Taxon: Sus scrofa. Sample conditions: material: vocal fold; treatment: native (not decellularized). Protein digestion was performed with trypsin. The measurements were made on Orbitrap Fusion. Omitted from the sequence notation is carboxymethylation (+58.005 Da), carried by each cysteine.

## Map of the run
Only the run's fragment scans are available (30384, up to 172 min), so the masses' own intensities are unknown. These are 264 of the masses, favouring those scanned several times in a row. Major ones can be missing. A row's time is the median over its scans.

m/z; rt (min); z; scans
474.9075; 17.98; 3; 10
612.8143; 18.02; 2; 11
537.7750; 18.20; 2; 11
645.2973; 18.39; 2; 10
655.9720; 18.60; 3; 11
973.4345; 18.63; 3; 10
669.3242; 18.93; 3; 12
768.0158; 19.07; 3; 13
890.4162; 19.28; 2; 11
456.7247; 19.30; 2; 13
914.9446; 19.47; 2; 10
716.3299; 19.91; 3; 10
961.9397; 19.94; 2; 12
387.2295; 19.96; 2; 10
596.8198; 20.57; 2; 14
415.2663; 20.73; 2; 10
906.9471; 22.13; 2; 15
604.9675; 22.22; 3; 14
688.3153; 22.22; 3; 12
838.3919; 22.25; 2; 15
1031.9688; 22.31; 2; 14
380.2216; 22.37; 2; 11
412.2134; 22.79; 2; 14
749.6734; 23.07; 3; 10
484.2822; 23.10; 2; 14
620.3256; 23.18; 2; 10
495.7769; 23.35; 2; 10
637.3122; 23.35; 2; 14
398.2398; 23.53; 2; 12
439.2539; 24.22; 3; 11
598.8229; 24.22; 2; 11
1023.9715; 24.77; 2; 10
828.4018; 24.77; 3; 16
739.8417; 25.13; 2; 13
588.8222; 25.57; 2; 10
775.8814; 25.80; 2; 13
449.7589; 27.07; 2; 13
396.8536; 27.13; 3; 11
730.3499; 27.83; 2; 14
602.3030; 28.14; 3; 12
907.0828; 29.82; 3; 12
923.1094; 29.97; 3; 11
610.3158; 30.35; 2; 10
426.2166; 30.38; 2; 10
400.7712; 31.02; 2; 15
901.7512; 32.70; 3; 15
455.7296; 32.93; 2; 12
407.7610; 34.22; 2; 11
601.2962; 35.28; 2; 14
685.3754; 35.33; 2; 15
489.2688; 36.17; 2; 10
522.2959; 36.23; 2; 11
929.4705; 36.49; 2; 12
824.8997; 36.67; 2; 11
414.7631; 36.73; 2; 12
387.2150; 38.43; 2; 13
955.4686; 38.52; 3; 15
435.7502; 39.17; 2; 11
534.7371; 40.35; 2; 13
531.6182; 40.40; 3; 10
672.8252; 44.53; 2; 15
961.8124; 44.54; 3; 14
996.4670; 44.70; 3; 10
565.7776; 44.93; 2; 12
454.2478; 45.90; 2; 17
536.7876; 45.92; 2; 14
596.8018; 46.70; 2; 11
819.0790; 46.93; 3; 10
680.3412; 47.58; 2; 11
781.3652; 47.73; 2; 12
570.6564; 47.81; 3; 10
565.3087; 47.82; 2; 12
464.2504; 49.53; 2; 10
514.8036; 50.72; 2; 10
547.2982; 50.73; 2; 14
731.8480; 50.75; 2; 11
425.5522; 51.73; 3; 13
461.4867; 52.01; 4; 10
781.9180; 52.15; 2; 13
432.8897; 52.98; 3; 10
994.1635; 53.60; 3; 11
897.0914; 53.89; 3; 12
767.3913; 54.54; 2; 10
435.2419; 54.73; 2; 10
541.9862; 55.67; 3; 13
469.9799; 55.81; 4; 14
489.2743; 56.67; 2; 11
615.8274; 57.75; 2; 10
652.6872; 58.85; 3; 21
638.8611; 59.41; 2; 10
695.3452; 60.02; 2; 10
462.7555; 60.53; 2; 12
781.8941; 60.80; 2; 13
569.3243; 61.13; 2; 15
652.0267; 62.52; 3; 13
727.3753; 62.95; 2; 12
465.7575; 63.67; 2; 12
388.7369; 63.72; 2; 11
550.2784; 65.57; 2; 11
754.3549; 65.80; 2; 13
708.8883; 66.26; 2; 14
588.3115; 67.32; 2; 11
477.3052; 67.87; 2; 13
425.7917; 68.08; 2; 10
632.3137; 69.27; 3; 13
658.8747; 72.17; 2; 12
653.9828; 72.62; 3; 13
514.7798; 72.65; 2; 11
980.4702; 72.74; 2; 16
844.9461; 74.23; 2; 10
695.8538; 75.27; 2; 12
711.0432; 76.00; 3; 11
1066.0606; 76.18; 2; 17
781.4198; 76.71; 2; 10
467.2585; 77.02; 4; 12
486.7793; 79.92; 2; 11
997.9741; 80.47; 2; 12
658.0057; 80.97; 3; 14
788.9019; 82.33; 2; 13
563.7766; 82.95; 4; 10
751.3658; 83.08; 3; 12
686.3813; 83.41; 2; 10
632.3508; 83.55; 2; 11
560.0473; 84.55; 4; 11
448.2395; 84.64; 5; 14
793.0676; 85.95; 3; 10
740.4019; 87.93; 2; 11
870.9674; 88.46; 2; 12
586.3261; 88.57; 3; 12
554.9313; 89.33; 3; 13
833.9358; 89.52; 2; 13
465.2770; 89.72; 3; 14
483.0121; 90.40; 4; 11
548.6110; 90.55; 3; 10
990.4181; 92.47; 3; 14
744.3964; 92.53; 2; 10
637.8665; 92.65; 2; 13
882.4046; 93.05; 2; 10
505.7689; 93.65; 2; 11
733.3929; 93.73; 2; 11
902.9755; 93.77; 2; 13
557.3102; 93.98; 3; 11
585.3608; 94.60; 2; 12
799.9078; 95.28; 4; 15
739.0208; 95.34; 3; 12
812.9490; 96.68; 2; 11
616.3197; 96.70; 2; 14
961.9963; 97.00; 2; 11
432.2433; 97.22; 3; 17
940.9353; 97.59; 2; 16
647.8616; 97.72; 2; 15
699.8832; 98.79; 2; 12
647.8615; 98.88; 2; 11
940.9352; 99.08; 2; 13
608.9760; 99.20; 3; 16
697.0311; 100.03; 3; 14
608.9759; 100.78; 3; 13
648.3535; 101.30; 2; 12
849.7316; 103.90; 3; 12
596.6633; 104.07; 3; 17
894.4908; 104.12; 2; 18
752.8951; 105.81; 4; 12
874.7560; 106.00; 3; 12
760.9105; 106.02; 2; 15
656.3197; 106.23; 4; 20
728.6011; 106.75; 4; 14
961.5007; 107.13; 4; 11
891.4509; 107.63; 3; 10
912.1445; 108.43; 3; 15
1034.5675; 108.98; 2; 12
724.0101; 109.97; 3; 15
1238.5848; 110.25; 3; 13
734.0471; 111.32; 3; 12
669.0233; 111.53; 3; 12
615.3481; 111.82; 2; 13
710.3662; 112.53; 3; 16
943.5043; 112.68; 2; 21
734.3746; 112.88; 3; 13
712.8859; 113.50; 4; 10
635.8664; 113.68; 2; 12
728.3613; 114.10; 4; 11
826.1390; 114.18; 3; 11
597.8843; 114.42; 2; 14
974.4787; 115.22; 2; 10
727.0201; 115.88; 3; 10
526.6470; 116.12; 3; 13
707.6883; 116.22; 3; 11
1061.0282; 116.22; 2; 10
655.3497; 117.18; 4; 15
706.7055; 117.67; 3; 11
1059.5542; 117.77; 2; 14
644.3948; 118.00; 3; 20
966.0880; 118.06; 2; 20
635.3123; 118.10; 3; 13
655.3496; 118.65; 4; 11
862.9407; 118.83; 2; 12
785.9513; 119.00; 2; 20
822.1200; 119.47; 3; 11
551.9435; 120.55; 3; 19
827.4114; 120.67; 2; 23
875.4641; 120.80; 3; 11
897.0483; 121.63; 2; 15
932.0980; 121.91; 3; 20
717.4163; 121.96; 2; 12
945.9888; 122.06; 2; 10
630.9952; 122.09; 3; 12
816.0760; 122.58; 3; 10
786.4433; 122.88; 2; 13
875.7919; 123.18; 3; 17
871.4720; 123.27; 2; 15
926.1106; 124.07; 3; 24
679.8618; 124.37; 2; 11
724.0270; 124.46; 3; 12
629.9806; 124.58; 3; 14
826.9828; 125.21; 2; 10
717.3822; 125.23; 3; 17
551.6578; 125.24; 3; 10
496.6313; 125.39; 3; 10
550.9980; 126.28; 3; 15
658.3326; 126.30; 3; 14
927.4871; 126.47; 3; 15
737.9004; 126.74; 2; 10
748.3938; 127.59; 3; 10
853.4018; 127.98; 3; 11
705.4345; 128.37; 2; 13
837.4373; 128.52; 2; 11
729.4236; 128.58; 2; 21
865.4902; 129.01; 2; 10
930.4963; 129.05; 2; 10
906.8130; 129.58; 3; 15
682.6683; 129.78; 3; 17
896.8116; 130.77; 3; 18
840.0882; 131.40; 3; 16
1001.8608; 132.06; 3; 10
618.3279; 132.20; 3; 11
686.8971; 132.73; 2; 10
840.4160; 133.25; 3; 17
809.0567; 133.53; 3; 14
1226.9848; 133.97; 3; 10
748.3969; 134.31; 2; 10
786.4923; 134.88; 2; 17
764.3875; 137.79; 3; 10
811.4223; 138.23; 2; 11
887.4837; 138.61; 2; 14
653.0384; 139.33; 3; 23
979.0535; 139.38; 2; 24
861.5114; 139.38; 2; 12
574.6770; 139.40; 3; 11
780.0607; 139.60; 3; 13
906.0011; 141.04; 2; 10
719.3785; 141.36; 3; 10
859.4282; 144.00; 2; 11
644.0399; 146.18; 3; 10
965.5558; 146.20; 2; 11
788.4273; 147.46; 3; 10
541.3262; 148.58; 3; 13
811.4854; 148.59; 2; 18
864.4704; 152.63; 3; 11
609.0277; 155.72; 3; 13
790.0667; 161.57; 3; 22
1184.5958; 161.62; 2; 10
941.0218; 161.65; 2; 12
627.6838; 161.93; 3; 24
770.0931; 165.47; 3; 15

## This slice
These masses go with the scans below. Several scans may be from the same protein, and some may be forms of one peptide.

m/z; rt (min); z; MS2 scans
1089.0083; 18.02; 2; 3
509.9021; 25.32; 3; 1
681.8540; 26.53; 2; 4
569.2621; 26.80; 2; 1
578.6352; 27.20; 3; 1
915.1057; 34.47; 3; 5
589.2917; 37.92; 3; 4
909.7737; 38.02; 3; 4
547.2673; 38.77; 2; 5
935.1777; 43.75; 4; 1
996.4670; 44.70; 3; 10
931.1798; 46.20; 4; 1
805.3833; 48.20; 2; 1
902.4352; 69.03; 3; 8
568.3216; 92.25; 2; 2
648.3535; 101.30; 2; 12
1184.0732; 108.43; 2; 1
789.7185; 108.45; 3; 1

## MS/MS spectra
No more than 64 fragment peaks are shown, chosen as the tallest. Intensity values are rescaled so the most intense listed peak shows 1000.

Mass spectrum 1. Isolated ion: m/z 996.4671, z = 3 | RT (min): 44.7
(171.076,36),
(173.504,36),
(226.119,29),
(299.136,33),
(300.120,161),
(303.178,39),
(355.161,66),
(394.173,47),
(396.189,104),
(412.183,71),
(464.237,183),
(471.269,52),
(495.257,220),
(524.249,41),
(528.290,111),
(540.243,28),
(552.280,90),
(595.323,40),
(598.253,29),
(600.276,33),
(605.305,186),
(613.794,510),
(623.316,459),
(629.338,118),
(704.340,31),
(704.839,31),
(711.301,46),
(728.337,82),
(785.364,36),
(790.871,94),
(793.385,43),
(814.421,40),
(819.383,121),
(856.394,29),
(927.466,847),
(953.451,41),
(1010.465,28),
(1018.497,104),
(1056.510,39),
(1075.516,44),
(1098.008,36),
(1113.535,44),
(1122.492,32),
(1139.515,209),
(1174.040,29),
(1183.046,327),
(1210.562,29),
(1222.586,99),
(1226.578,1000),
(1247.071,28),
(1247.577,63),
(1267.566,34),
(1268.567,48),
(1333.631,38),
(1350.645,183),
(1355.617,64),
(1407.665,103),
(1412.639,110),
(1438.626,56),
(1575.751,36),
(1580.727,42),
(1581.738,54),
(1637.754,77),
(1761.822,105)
Fragment matches: no ion series assigned
Best match: none found

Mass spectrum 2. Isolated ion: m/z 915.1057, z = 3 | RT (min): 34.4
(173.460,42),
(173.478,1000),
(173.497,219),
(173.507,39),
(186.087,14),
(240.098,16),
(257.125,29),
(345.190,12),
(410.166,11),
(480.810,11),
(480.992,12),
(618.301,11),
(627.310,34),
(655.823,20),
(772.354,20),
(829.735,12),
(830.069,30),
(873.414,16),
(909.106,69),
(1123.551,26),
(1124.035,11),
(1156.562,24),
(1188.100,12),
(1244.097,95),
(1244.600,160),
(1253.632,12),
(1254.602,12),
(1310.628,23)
Fragment matches:
  345.190 y3 +P(+15.99)GR
  772.354 y8
  873.414 y9 +T
  1156.562 y12 +P(+15.99)GL
  1253.632 y13 +P
  627.310 y13++
  1310.628 y14 +G
  655.823 y14++
  1123.551 y24++
  1244.097 y27++ +P(+15.99)GA
  829.735 y27+++
  186.087 b2 +QG
  257.125 b3 +A
  618.301 y13-H2O++
  240.098 b3-NH3
  410.166 b5-NH3
  909.106 parent-H2O+++
  830.069 y27+++ 13C
  1244.600 y27++ 13C
Best match: QGAP(+15.99)GASGDRGPP(+15.99)GPVGPP(+15.99)GLTGPSGEP(+15.99)GR
Assignment confidence: doubtful
From: Collagen type II alpha 1 chain (COL2A1, A0A8D0WGK8), if the peptide is right

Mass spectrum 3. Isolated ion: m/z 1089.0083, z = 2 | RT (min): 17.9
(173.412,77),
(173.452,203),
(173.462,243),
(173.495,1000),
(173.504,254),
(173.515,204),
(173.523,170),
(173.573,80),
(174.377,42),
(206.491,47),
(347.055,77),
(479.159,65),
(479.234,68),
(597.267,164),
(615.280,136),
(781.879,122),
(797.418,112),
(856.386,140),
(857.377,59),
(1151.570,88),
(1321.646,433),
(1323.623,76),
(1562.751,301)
Fragment matches:
  797.418 y9
  1151.570 y13
  1321.646 y15 +P(+15.99)G
  1562.751 y18 +P(+15.99)GA
  781.879 y18++
  615.280 b8
  856.386 b11 +P(+15.99)GA
  597.267 b8-H2O
Best match: GETGAAGAP(+15.99)GAP(+15.99)GPP(+15.99)GSP(+15.99)GPAGPTGK
Assignment confidence: doubtful
From: Collagen type II alpha 1 chain (COL2A1, A0A8D0WGK8), if the peptide is right

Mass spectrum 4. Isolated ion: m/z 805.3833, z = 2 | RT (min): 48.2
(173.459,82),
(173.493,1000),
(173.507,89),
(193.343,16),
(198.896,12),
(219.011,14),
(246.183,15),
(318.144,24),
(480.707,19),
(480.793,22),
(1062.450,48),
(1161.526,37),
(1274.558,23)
Fragment matches:
  246.183 y2 +VK
  1062.450 y9
  1161.526 y10 +V
  318.144 b3-H2O
Best match: YTALVDAEEQEDVK
Assignment confidence: tentative
From: ATP synthase peripheral stalk subunit d, mitochondrial (ATP5PD, A0A8D0MU98), if the peptide is right

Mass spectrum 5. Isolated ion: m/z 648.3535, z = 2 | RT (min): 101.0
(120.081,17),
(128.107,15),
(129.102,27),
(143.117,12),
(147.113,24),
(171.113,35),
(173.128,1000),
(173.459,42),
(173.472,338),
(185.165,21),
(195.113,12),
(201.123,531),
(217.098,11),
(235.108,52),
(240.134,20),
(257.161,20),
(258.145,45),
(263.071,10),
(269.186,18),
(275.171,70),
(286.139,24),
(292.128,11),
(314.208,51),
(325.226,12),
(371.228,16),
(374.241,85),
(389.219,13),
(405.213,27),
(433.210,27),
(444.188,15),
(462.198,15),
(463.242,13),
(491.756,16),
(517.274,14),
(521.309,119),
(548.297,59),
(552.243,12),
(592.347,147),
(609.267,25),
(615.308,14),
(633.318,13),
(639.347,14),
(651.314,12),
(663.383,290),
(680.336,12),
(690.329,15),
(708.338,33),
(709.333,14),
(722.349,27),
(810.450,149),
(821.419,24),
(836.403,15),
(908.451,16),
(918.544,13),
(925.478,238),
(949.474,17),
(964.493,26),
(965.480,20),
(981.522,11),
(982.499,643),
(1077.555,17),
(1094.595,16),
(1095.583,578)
Fragment matches: no ion series assigned
Best match: no reliable match

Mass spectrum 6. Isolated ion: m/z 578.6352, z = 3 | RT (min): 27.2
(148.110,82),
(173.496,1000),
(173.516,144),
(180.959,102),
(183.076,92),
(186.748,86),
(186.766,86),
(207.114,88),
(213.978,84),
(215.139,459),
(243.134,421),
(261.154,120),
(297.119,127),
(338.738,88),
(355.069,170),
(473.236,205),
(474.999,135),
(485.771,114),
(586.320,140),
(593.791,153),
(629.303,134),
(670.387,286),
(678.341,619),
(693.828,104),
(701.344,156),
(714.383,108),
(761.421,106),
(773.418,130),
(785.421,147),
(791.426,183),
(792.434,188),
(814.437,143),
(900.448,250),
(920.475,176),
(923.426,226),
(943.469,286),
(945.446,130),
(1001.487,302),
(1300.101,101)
Fragment matches:
  678.341 y7
  791.426 y8 +L
  920.475 y9 +E
  701.344 b7
  814.437 b8 +L
  943.469 b9 +E
  773.418 y8-H2O
  792.434 y8 13C
Best match: VKEEGTGLELTGQASSK
Assignment confidence: fairly confident
From: PZP alpha-2-macroglobulin like (PZP, A0A8D0PV72)

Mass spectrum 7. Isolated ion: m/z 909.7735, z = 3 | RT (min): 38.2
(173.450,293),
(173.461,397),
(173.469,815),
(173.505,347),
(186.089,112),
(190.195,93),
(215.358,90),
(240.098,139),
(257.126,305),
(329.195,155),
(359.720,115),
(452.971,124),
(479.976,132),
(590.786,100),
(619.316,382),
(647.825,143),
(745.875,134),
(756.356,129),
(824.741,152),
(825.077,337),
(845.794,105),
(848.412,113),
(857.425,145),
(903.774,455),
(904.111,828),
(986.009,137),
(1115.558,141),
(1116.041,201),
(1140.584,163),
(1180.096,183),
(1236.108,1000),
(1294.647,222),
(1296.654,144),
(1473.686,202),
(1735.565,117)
Fragment matches:
  329.195 y3 +PGR
  756.356 y8
  857.425 y9 +T
  1140.584 y12 +P(+15.99)GL
  619.316 y13++ +P
  1294.647 y14 +G
  647.825 y14++
  745.875 y16++ +PV
  986.009 y21++
  1115.558 y24++ +SGD
  1236.108 y27++ +P(+15.99)GA
  186.089 b2 +QG
  257.126 b3 +A
  240.098 b3-NH3
  1473.686 b17-NH3
  903.774 parent-H2O+++
  904.111 parent-NH3+++
Best match: QGAP(+15.99)GASGDRGPP(+15.99)GPVGPP(+15.99)GLTGPSGEPGR
Assignment confidence: doubtful
From: Collagen type II alpha 1 chain (COL2A1, A0A8D0WGK8), if the peptide is right

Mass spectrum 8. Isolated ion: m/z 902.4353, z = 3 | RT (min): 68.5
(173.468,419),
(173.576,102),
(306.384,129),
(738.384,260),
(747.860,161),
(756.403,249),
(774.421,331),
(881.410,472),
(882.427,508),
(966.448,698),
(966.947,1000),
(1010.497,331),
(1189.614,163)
Fragment matches:
  738.384 y8
  882.427 y10 +SG
  1010.497 y12 +GA
  747.860 y17++
  881.410 y20++ +PP(+15.99)G
  966.448 y22++ +P(+15.99)G
  774.421 b8
  756.403 b8-H2O
  966.947 y22++ 13C
Best match: GFTGLQGLP(+15.99)GPP(+15.99)GPSGDQGASGPAGPSGPR
Assignment confidence: doubtful
From: Collagen type II alpha 1 chain (COL2A1, A0A8D0WGK8), if the peptide is right

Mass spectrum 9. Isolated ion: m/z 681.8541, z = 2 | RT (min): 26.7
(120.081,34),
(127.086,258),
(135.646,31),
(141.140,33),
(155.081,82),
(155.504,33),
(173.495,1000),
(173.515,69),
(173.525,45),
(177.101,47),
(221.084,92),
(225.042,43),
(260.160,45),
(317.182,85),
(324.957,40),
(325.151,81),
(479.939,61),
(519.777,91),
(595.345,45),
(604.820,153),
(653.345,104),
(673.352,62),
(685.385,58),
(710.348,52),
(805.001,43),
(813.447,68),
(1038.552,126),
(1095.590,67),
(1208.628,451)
Fragment matches:
  260.160 y2 +P(+15.99)K
  317.182 y3 +G
  685.385 y7
  813.447 y9 +GA
  1038.552 y11 +PQ
  519.777 y11++
  1095.590 y12 +G
  1208.628 y13 +P(+15.99)
  604.820 y13++
  653.345 y14++ +P
  155.081 b2 +GP
  325.151 b4 +P(+15.99)G
  127.086 a2
  673.352 parent-NH3++
Best match: GPP(+15.99)GPQGATGPLGP(+15.99)K
Assignment confidence: leaning
From: Collagen type II alpha 1 chain (COL2A1, A0A8D0WGK8), if the peptide is right

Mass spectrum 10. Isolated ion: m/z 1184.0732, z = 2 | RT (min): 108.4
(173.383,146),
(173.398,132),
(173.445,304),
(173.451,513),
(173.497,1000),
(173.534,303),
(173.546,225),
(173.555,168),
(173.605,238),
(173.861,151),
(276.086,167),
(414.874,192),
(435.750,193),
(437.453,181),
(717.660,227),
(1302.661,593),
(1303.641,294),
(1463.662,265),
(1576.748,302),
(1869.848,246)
Fragment matches:
  1302.661 y13
  1463.662 y14 +C
  1576.748 y15 +L
Best match: EVTFNSLLCPSDAGASEQLSLK
Assignment confidence: tentative
From: Alpha-2-macroglobulin (A2M, A0A8D1N1B1), if the peptide is right

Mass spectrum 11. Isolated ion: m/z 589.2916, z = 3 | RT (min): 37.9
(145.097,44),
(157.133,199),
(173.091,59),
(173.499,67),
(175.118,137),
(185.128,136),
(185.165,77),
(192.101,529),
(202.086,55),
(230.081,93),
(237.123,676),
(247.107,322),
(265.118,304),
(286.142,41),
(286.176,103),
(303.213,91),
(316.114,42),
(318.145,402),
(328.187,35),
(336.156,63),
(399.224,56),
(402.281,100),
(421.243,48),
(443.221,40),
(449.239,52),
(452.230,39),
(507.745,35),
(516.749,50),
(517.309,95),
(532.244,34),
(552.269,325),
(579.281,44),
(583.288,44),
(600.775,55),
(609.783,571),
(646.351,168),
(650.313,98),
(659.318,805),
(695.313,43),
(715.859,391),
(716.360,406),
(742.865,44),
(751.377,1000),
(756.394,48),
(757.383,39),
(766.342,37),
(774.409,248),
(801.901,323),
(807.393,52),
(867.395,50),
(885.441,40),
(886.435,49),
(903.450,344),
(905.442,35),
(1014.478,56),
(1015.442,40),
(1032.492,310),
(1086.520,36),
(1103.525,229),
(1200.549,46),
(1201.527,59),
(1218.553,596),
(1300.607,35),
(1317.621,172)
Fragment matches:
  175.118 y1 +R
  303.213 y2 +K
  402.281 y3 +V
  517.309 y4 +D
  646.351 y5 +E
  774.409 y6 +Q
  903.450 y7 +E
  452.230 y7++
  1032.492 y8 +E
  516.749 y8++
  1103.525 y9 +A
  552.269 y9++
  1218.553 y10 +D
  609.783 y10++
  1317.621 y11 +V
  659.318 y11++
  715.859 y12++ +L
  751.377 y13++ +A
  801.901 y14++ +T
  265.118 b2 +YT
  336.156 b3 +A
  449.239 b4 +L
  756.394 y6-H2O
  757.383 y6-NH3
  885.441 y7-H2O
  443.221 y7-H2O++
  1014.478 y8-H2O
  507.745 y8-H2O++
  1200.549 y10-H2O
  1201.527 y10-NH3
  600.775 y10-H2O++
  1300.607 y11-NH3
  650.313 y11-H2O++
  742.865 y13-NH3++
  247.107 b2-H2O
  318.145 b3-H2O
  716.360 b7-H2O
  237.123 a2
  421.243 a4
  583.288 parent-H2O+++
  145.097 internal TA-CO
  157.133 internal AL-CO
  173.091 internal TA
  185.128 internal AL
  286.176 internal TAL
  316.114 internal DAE
  328.187 internal LVD
  399.224 internal ALVD
Best match: YTALVDAEEQEDVKR
Assignment confidence: confident
From: ATP synthase peripheral stalk subunit d, mitochondrial (ATP5PD, A0A8D0MU98)

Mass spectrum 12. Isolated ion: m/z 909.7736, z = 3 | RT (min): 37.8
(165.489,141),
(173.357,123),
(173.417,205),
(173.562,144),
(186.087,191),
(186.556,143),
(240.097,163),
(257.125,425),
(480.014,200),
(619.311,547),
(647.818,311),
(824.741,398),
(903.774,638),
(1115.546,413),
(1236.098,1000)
Fragment matches:
  619.311 y13++
  647.818 y14++ +G
  1115.546 y24++
  1236.098 y27++ +P(+15.99)GA
  186.087 b2 +QG
  257.125 b3 +A
  240.097 b3-NH3
  903.774 parent-H2O+++
Best match: QGAP(+15.99)GASGDRGPP(+15.99)GPVGPPGLTGPSGEP(+15.99)GR
Assignment confidence: doubtful
Could also be: QGAP(+15.99)GASGDRGPP(+15.99)GPVGPP(+15.99)GLTGPSGEPGR (doubtful)
The peaks do not settle the modification site.
From: Collagen type II alpha 1 chain (COL2A1, A0A8D0WGK8), if the peptide is right

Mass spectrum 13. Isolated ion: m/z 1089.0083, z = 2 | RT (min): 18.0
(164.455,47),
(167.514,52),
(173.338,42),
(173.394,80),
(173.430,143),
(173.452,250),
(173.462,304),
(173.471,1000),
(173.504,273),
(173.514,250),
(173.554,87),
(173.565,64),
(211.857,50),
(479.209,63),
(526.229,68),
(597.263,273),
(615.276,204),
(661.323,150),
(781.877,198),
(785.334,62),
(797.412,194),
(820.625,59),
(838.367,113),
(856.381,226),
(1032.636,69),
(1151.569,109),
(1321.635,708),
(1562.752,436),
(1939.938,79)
Fragment matches:
  797.412 y9
  1151.569 y13
  1321.635 y15 +P(+15.99)G
  661.323 y15++
  1562.752 y18 +P(+15.99)GA
  781.877 y18++
  615.276 b8
  785.334 b10 +P(+15.99)G
  856.381 b11 +A
  526.229 b7-H2O
  597.263 b8-H2O
  838.367 b11-H2O
Best match: GETGAAGAP(+15.99)GAP(+15.99)GPP(+15.99)GSP(+15.99)GPAGPTGK
Assignment confidence: doubtful
From: Collagen type II alpha 1 chain (COL2A1, A0A8D0WGK8), if the peptide is right

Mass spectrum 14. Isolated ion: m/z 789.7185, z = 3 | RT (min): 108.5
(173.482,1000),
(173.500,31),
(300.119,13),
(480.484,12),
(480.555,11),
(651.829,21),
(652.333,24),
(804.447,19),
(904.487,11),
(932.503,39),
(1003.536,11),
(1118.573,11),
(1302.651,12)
Fragment matches:
  804.447 y7
  932.503 y9 +GA
  1003.536 y10 +A
  1118.573 y11 +D
  1302.651 y13 +PS
  651.829 y13++
  904.487 b8
  652.333 y13++ 13C
Best match: EVTFNSLLCPSDAGASEQLSLK
Assignment confidence: fairly confident
From: Alpha-2-macroglobulin (A2M, A0A8D1N1B1)

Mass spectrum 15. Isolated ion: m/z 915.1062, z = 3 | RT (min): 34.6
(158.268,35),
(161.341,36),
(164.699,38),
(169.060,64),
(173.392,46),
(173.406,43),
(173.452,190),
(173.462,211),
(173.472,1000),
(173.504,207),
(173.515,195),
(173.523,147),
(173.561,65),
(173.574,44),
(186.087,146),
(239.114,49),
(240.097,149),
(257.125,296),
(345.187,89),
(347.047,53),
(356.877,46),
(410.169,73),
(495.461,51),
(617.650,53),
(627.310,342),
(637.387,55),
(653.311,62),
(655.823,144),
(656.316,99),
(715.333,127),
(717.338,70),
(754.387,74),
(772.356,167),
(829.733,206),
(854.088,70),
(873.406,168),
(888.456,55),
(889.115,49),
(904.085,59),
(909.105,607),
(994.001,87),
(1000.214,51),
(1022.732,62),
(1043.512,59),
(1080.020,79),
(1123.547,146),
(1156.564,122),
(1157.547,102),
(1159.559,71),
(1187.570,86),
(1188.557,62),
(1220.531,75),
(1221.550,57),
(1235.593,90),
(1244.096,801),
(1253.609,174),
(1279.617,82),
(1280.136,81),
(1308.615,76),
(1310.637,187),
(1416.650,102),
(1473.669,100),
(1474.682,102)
Fragment matches:
  345.187 y3 +P(+15.99)GR
  715.333 y7
  772.356 y8 +G
  873.406 y9 +T
  1043.512 y11 +GL
  1156.564 y12 +P(+15.99)
  1253.609 y13 +P
  627.310 y13++
  1310.637 y14 +G
  655.823 y14++
  994.001 y21++
  1080.020 y23++ +GD
  1123.547 y24++ +S
  1187.570 y26++ +GA
  1244.096 y27++ +P(+15.99)
  829.733 y27+++
  1279.617 y28++ +A
  186.087 b2 +QG
  257.125 b3 +A
  717.338 b16++
  1235.593 y13-H2O
  169.060 b2-NH3
  239.114 b3-H2O
  240.097 b3-NH3
  410.169 b5-NH3
  1220.531 b14-NH3
  1416.650 b16-NH3
  1473.669 b17-NH3
  909.105 parent-H2O+++
  1474.682 b17-NH3 13C
Best match: QGAP(+15.99)GASGDRGPP(+15.99)GPVGPP(+15.99)GLTGPSGEP(+15.99)GR
Assignment confidence: leaning
From: Collagen type II alpha 1 chain (COL2A1, A0A8D0WGK8), if the peptide is right

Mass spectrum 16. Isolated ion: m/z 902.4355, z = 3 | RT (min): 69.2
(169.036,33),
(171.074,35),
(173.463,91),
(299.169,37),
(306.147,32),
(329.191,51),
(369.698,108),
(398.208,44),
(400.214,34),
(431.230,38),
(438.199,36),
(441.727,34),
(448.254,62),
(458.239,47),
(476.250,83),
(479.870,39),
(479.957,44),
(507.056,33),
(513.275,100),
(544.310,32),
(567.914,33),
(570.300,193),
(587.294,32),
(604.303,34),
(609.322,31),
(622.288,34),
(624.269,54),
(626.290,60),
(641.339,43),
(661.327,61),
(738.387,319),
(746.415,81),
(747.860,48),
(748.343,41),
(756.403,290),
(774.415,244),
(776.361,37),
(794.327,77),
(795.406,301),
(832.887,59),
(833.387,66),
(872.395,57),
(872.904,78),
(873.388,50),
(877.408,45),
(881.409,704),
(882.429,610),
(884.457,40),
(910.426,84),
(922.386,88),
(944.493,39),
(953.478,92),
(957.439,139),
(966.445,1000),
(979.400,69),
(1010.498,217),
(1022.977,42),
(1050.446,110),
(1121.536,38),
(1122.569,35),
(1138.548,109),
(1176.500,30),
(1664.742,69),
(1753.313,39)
Fragment matches:
  329.191 y3 +GPR
  513.275 y5 +PS
  570.300 y6 +G
  641.339 y7 +A
  738.387 y8 +P
  369.698 y8++
  795.406 y9 +G
  398.208 y9++
  882.429 y10 +S
  441.727 y10++
  953.478 y11 +A
  1010.498 y12 +G
  1138.548 y13 +Q
  747.860 y17++
  776.361 y18++ +G
  1664.742 y19 +P(+15.99)
  832.887 y19++
  881.409 y20++ +P
  966.445 y22++ +P(+15.99)G
  1022.977 y23++ +L
  306.147 b3 +GFT
  476.250 b5 +GL
  604.303 b6 +Q
  661.327 b7 +G
  774.415 b8 +L
  944.493 b10 +P(+15.99)G
  1121.536 y13-NH3
  872.395 y20-H2O++
  872.904 y20-NH3++
  957.439 y22-H2O++
  458.239 b5-H2O
  587.294 b6-NH3
  756.403 b8-H2O
  448.254 a5
  746.415 a8
  171.074 internal P(+15.99)G
  299.169 internal GLQ
  438.199 internal P(+15.99)GPP(+15.99)G
  833.387 y19++ 13C
Best match: GFTGLQGLP(+15.99)GPP(+15.99)GPSGDQGASGPAGPSGPR
Assignment confidence: leaning
From: Collagen type II alpha 1 chain (COL2A1, A0A8D0WGK8), if the peptide is right

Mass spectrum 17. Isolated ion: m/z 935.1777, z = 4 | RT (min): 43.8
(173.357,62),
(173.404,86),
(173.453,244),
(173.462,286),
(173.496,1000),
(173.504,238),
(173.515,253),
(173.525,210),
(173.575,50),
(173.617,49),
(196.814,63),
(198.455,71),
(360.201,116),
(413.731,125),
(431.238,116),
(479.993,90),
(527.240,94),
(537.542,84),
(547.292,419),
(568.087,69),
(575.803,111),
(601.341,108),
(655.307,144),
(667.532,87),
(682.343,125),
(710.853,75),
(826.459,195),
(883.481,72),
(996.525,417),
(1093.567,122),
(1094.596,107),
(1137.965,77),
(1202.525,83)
Fragment matches:
  360.201 y3 +GQR
  431.238 y4 +A
  601.341 y6 +GL
  826.459 y8 +PQ
  413.731 y8++
  883.481 y9 +G
  996.525 y10 +P(+15.99)
  1093.567 y11 +P
  547.292 y11++
  575.803 y12++ +G
  655.307 b7
Best match: AGDP(+15.99)GLQGPAGP(+15.99)P(+15.99)GEKGEP(+15.99)GEDGPSGPDGPP(+15.99)GPQGLAGQR
Assignment confidence: doubtful
Could also be: AGDP(+15.99)GLQGP(+15.99)AGPP(+15.99)GEKGEP(+15.99)GEDGPSGPDGPP(+15.99)GPQGLAGQR (doubtful)
The peaks do not settle the modification site.
From: Collagen type II alpha 1 chain (COL2A1, A0A8D0WGK8), if the peptide is right

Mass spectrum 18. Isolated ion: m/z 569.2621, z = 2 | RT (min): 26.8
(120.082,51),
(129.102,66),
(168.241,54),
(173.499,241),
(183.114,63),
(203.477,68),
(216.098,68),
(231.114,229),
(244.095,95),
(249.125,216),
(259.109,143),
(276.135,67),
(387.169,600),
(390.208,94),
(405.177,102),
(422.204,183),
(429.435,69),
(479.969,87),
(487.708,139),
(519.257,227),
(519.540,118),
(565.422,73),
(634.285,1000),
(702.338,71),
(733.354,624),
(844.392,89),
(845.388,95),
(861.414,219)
Fragment matches:
  390.208 y3 +TNR
  519.257 y4 +E
  634.285 y5 +D
  733.354 y6 +V
  861.414 y7 +Q
  405.177 b3 +EFQ
  844.392 y7-NH3
  422.204 y7-H2O++
  259.109 b2-H2O
  387.169 b3-H2O
  249.125 a2
  216.098 internal TN
  276.135 internal FQ
  120.082 immonium F
  845.388 y7-NH3 13C
Best match: EFQVDETNR
Assignment confidence: confident
From: PZP alpha-2-macroglobulin like (PZP, A0A8D0PV72)

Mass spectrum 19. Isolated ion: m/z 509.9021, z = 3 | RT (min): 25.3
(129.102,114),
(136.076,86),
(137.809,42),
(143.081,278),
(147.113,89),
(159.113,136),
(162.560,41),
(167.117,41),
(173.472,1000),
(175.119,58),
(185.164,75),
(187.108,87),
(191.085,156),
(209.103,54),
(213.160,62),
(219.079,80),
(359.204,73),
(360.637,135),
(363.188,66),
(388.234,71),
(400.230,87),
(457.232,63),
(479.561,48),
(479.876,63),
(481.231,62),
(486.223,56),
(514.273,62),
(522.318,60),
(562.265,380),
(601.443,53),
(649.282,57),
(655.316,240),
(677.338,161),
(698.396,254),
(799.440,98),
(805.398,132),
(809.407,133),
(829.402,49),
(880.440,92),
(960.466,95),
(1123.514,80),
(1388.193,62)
Fragment matches:
  175.119 y1 +R
  359.204 y3 +PS
  698.396 y6 +PNK
  799.440 y7 +T
  400.230 y7++
  960.466 y8 +C
  1123.514 y9 +Y
  562.265 y9++
  655.316 y11++ +SV
  219.079 b2 +SM
  191.085 a2
  136.076 immonium Y
Best match: SMSVYCTPNKPSR
Assignment confidence: confident
From: Sarcoplasmic/endoplasmic reticulum calcium ATPase 2 (ATP2A2, P11607)

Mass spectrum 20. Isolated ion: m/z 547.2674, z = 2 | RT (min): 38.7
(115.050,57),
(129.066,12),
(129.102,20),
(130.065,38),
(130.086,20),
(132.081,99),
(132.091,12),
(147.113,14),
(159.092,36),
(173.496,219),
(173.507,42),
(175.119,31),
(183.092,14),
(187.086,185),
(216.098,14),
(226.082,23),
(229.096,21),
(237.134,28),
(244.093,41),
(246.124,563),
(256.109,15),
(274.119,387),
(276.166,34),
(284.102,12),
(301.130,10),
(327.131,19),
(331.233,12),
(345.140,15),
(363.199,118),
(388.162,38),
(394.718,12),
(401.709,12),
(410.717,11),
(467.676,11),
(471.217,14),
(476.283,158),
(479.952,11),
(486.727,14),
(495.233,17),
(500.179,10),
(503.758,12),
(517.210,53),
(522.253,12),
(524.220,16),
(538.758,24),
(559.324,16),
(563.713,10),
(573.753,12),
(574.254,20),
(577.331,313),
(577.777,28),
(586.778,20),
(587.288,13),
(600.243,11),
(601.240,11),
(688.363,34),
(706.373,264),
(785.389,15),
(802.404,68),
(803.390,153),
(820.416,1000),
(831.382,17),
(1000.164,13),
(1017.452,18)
Fragment matches:
  175.119 y1 +R
  276.166 y2 +T
  363.199 y3 +S
  476.283 y4 +L
  577.331 y5 +T
  706.373 y6 +E
  820.416 y7 +N
  410.717 y7++
  274.119 b2 +SW
  388.162 b3 +N
  559.324 y5-H2O
  688.363 y6-H2O
  802.404 y7-H2O
  803.390 y7-NH3
  401.709 y7-H2O++
  495.233 y8-NH3++
  256.109 b2-H2O
  500.179 b4-NH3
  600.243 b5-H2O
  246.124 a2
  538.758 parent-NH3++
  216.098 internal NE-CO
  226.082 internal NE-H2O
  244.093 internal NE
  301.130 internal WN
  327.131 internal NET-H2O
  345.140 internal NET
  159.092 immonium W
Best match: SWNETLSTR
Assignment confidence: confident
From: ATP synthase peripheral stalk subunit d, mitochondrial (ATP5PD, A0A8D0MU98)

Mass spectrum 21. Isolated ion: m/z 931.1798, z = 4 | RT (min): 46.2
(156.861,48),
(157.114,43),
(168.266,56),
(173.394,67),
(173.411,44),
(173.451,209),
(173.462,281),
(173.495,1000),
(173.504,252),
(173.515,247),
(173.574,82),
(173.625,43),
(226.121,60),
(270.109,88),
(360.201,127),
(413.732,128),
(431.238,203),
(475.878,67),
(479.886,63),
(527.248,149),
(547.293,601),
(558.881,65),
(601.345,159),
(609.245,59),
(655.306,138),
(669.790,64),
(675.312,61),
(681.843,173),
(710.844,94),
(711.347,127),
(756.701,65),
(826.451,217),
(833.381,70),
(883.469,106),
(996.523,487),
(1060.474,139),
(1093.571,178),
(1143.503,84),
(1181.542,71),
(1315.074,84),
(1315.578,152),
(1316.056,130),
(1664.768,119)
Fragment matches:
  360.201 y3 +GQR
  431.238 y4 +A
  601.345 y6 +GL
  826.451 y8 +PQ
  413.732 y8++
  883.469 y9 +G
  996.523 y10 +P(+15.99)
  1093.571 y11 +P
  547.293 y11++
  681.843 y14++ +PDG
  527.248 b6
  655.306 b7 +Q
  1315.074 b29++
  1143.503 b25-NH3++
  226.121 internal PQ
  270.109 internal DGP
  1315.578 b29++ 13C
Best match: AGDP(+15.99)GLQGPAGP(+15.99)P(+15.99)GEKGEPGEDGPSGPDGPP(+15.99)GPQGLAGQR
Assignment confidence: doubtful
Could also be: AGDP(+15.99)GLQGP(+15.99)AGPP(+15.99)GEKGEPGEDGPSGPDGPP(+15.99)GPQGLAGQR (doubtful); AGDP(+15.99)GLQGPAGP(+15.99)PGEKGEP(+15.99)GEDGPSGPDGPP(+15.99)GPQGLAGQR (doubtful); AGDP(+15.99)GLQGP(+15.99)AGPPGEKGEP(+15.99)GEDGPSGPDGPP(+15.99)GPQGLAGQR (doubtful)
The peaks do not settle the modification site.
From: Collagen type II alpha 1 chain (COL2A1, A0A8D0WGK8), if the peptide is right

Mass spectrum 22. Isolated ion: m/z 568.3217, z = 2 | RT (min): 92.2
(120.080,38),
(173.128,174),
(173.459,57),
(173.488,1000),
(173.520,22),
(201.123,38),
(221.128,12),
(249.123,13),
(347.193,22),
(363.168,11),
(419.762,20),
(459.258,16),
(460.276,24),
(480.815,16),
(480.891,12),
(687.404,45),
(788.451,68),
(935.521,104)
Fragment matches:
  347.193 y3 +AEK
  460.276 y4 +L
  687.404 y6 +NI
  788.451 y7 +T
  935.521 y8 +F
  201.123 b2 +SL
  459.258 y8-H2O++
  173.128 a2
  363.168 internal FTN
  120.080 immonium F
Best match: SLFTNILAEK
Assignment confidence: confident
From: Alpha-2-macroglobulin (A2M, A0A8D1N1B1)

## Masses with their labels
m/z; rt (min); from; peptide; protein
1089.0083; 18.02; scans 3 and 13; GETGAAGAP(+15.99)GAP(+15.99)GPP(+15.99)GSP(+15.99)GPAGPTGK (only a guess); COL2A1, if the peptide is right
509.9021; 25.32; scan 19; SMSVYCTPNKPSR; ATP2A2
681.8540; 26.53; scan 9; GPP(+15.99)GPQGATGPLGP(+15.99)K (uncertain); COL2A1, if the peptide is right
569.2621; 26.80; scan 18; EFQVDETNR; PZP
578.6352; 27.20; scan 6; VKEEGTGLELTGQASSK; PZP
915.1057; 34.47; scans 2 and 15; QGAP(+15.99)GASGDRGPP(+15.99)GPVGPP(+15.99)GLTGPSGEP(+15.99)GR (uncertain); COL2A1, if the peptide is right
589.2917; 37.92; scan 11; YTALVDAEEQEDVKR; ATP5PD
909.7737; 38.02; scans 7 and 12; QGAP(+15.99)GASGDRGPP(+15.99)GPVGPP(+15.99)GLTGPSGEPGR (only a guess); COL2A1, if the peptide is right
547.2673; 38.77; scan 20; SWNETLSTR; ATP5PD
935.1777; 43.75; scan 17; AGDP(+15.99)GLQGPAGP(+15.99)P(+15.99)GEKGEP(+15.99)GEDGPSGPDGPP(+15.99)GPQGLAGQR (only a guess); COL2A1, if the peptide is right
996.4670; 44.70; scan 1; unlabelled; -
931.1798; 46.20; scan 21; AGDP(+15.99)GLQGPAGP(+15.99)P(+15.99)GEKGEPGEDGPSGPDGPP(+15.99)GPQGLAGQR (only a guess); COL2A1, if the peptide is right
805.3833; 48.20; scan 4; YTALVDAEEQEDVK (uncertain); ATP5PD, if the peptide is right
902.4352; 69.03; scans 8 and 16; GFTGLQGLP(+15.99)GPP(+15.99)GPSGDQGASGPAGPSGPR (uncertain); COL2A1, if the peptide is right
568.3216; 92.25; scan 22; SLFTNILAEK; A2M
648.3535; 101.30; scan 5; unlabelled; -
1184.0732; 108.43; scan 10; EVTFNSLLCPSDAGASEQLSLK (uncertain); A2M, if the peptide is right
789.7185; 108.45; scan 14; EVTFNSLLCPSDAGASEQLSLK; A2M

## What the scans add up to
- Scans 6 and 18: 2 peptides of PZP alpha-2-macroglobulin like (PZP, A0A8D0PV72). These scans cover residues 360-376 and 1338-1346 of its 1526 residues.
- Scans 11 and 20: 2 peptides of ATP synthase peripheral stalk subunit d, mitochondrial (ATP5PD, A0A8D0MU98). These scans cover residues 43-51 and 96-110 of its 171 residues. Scan 4 may belong here too.
- Scans 14 and 22: 2 peptides of Alpha-2-macroglobulin (A2M, A0A8D1N1B1). These scans cover residues 72-81 and 966-987 of its 1526 residues. Scan 10 may belong here too.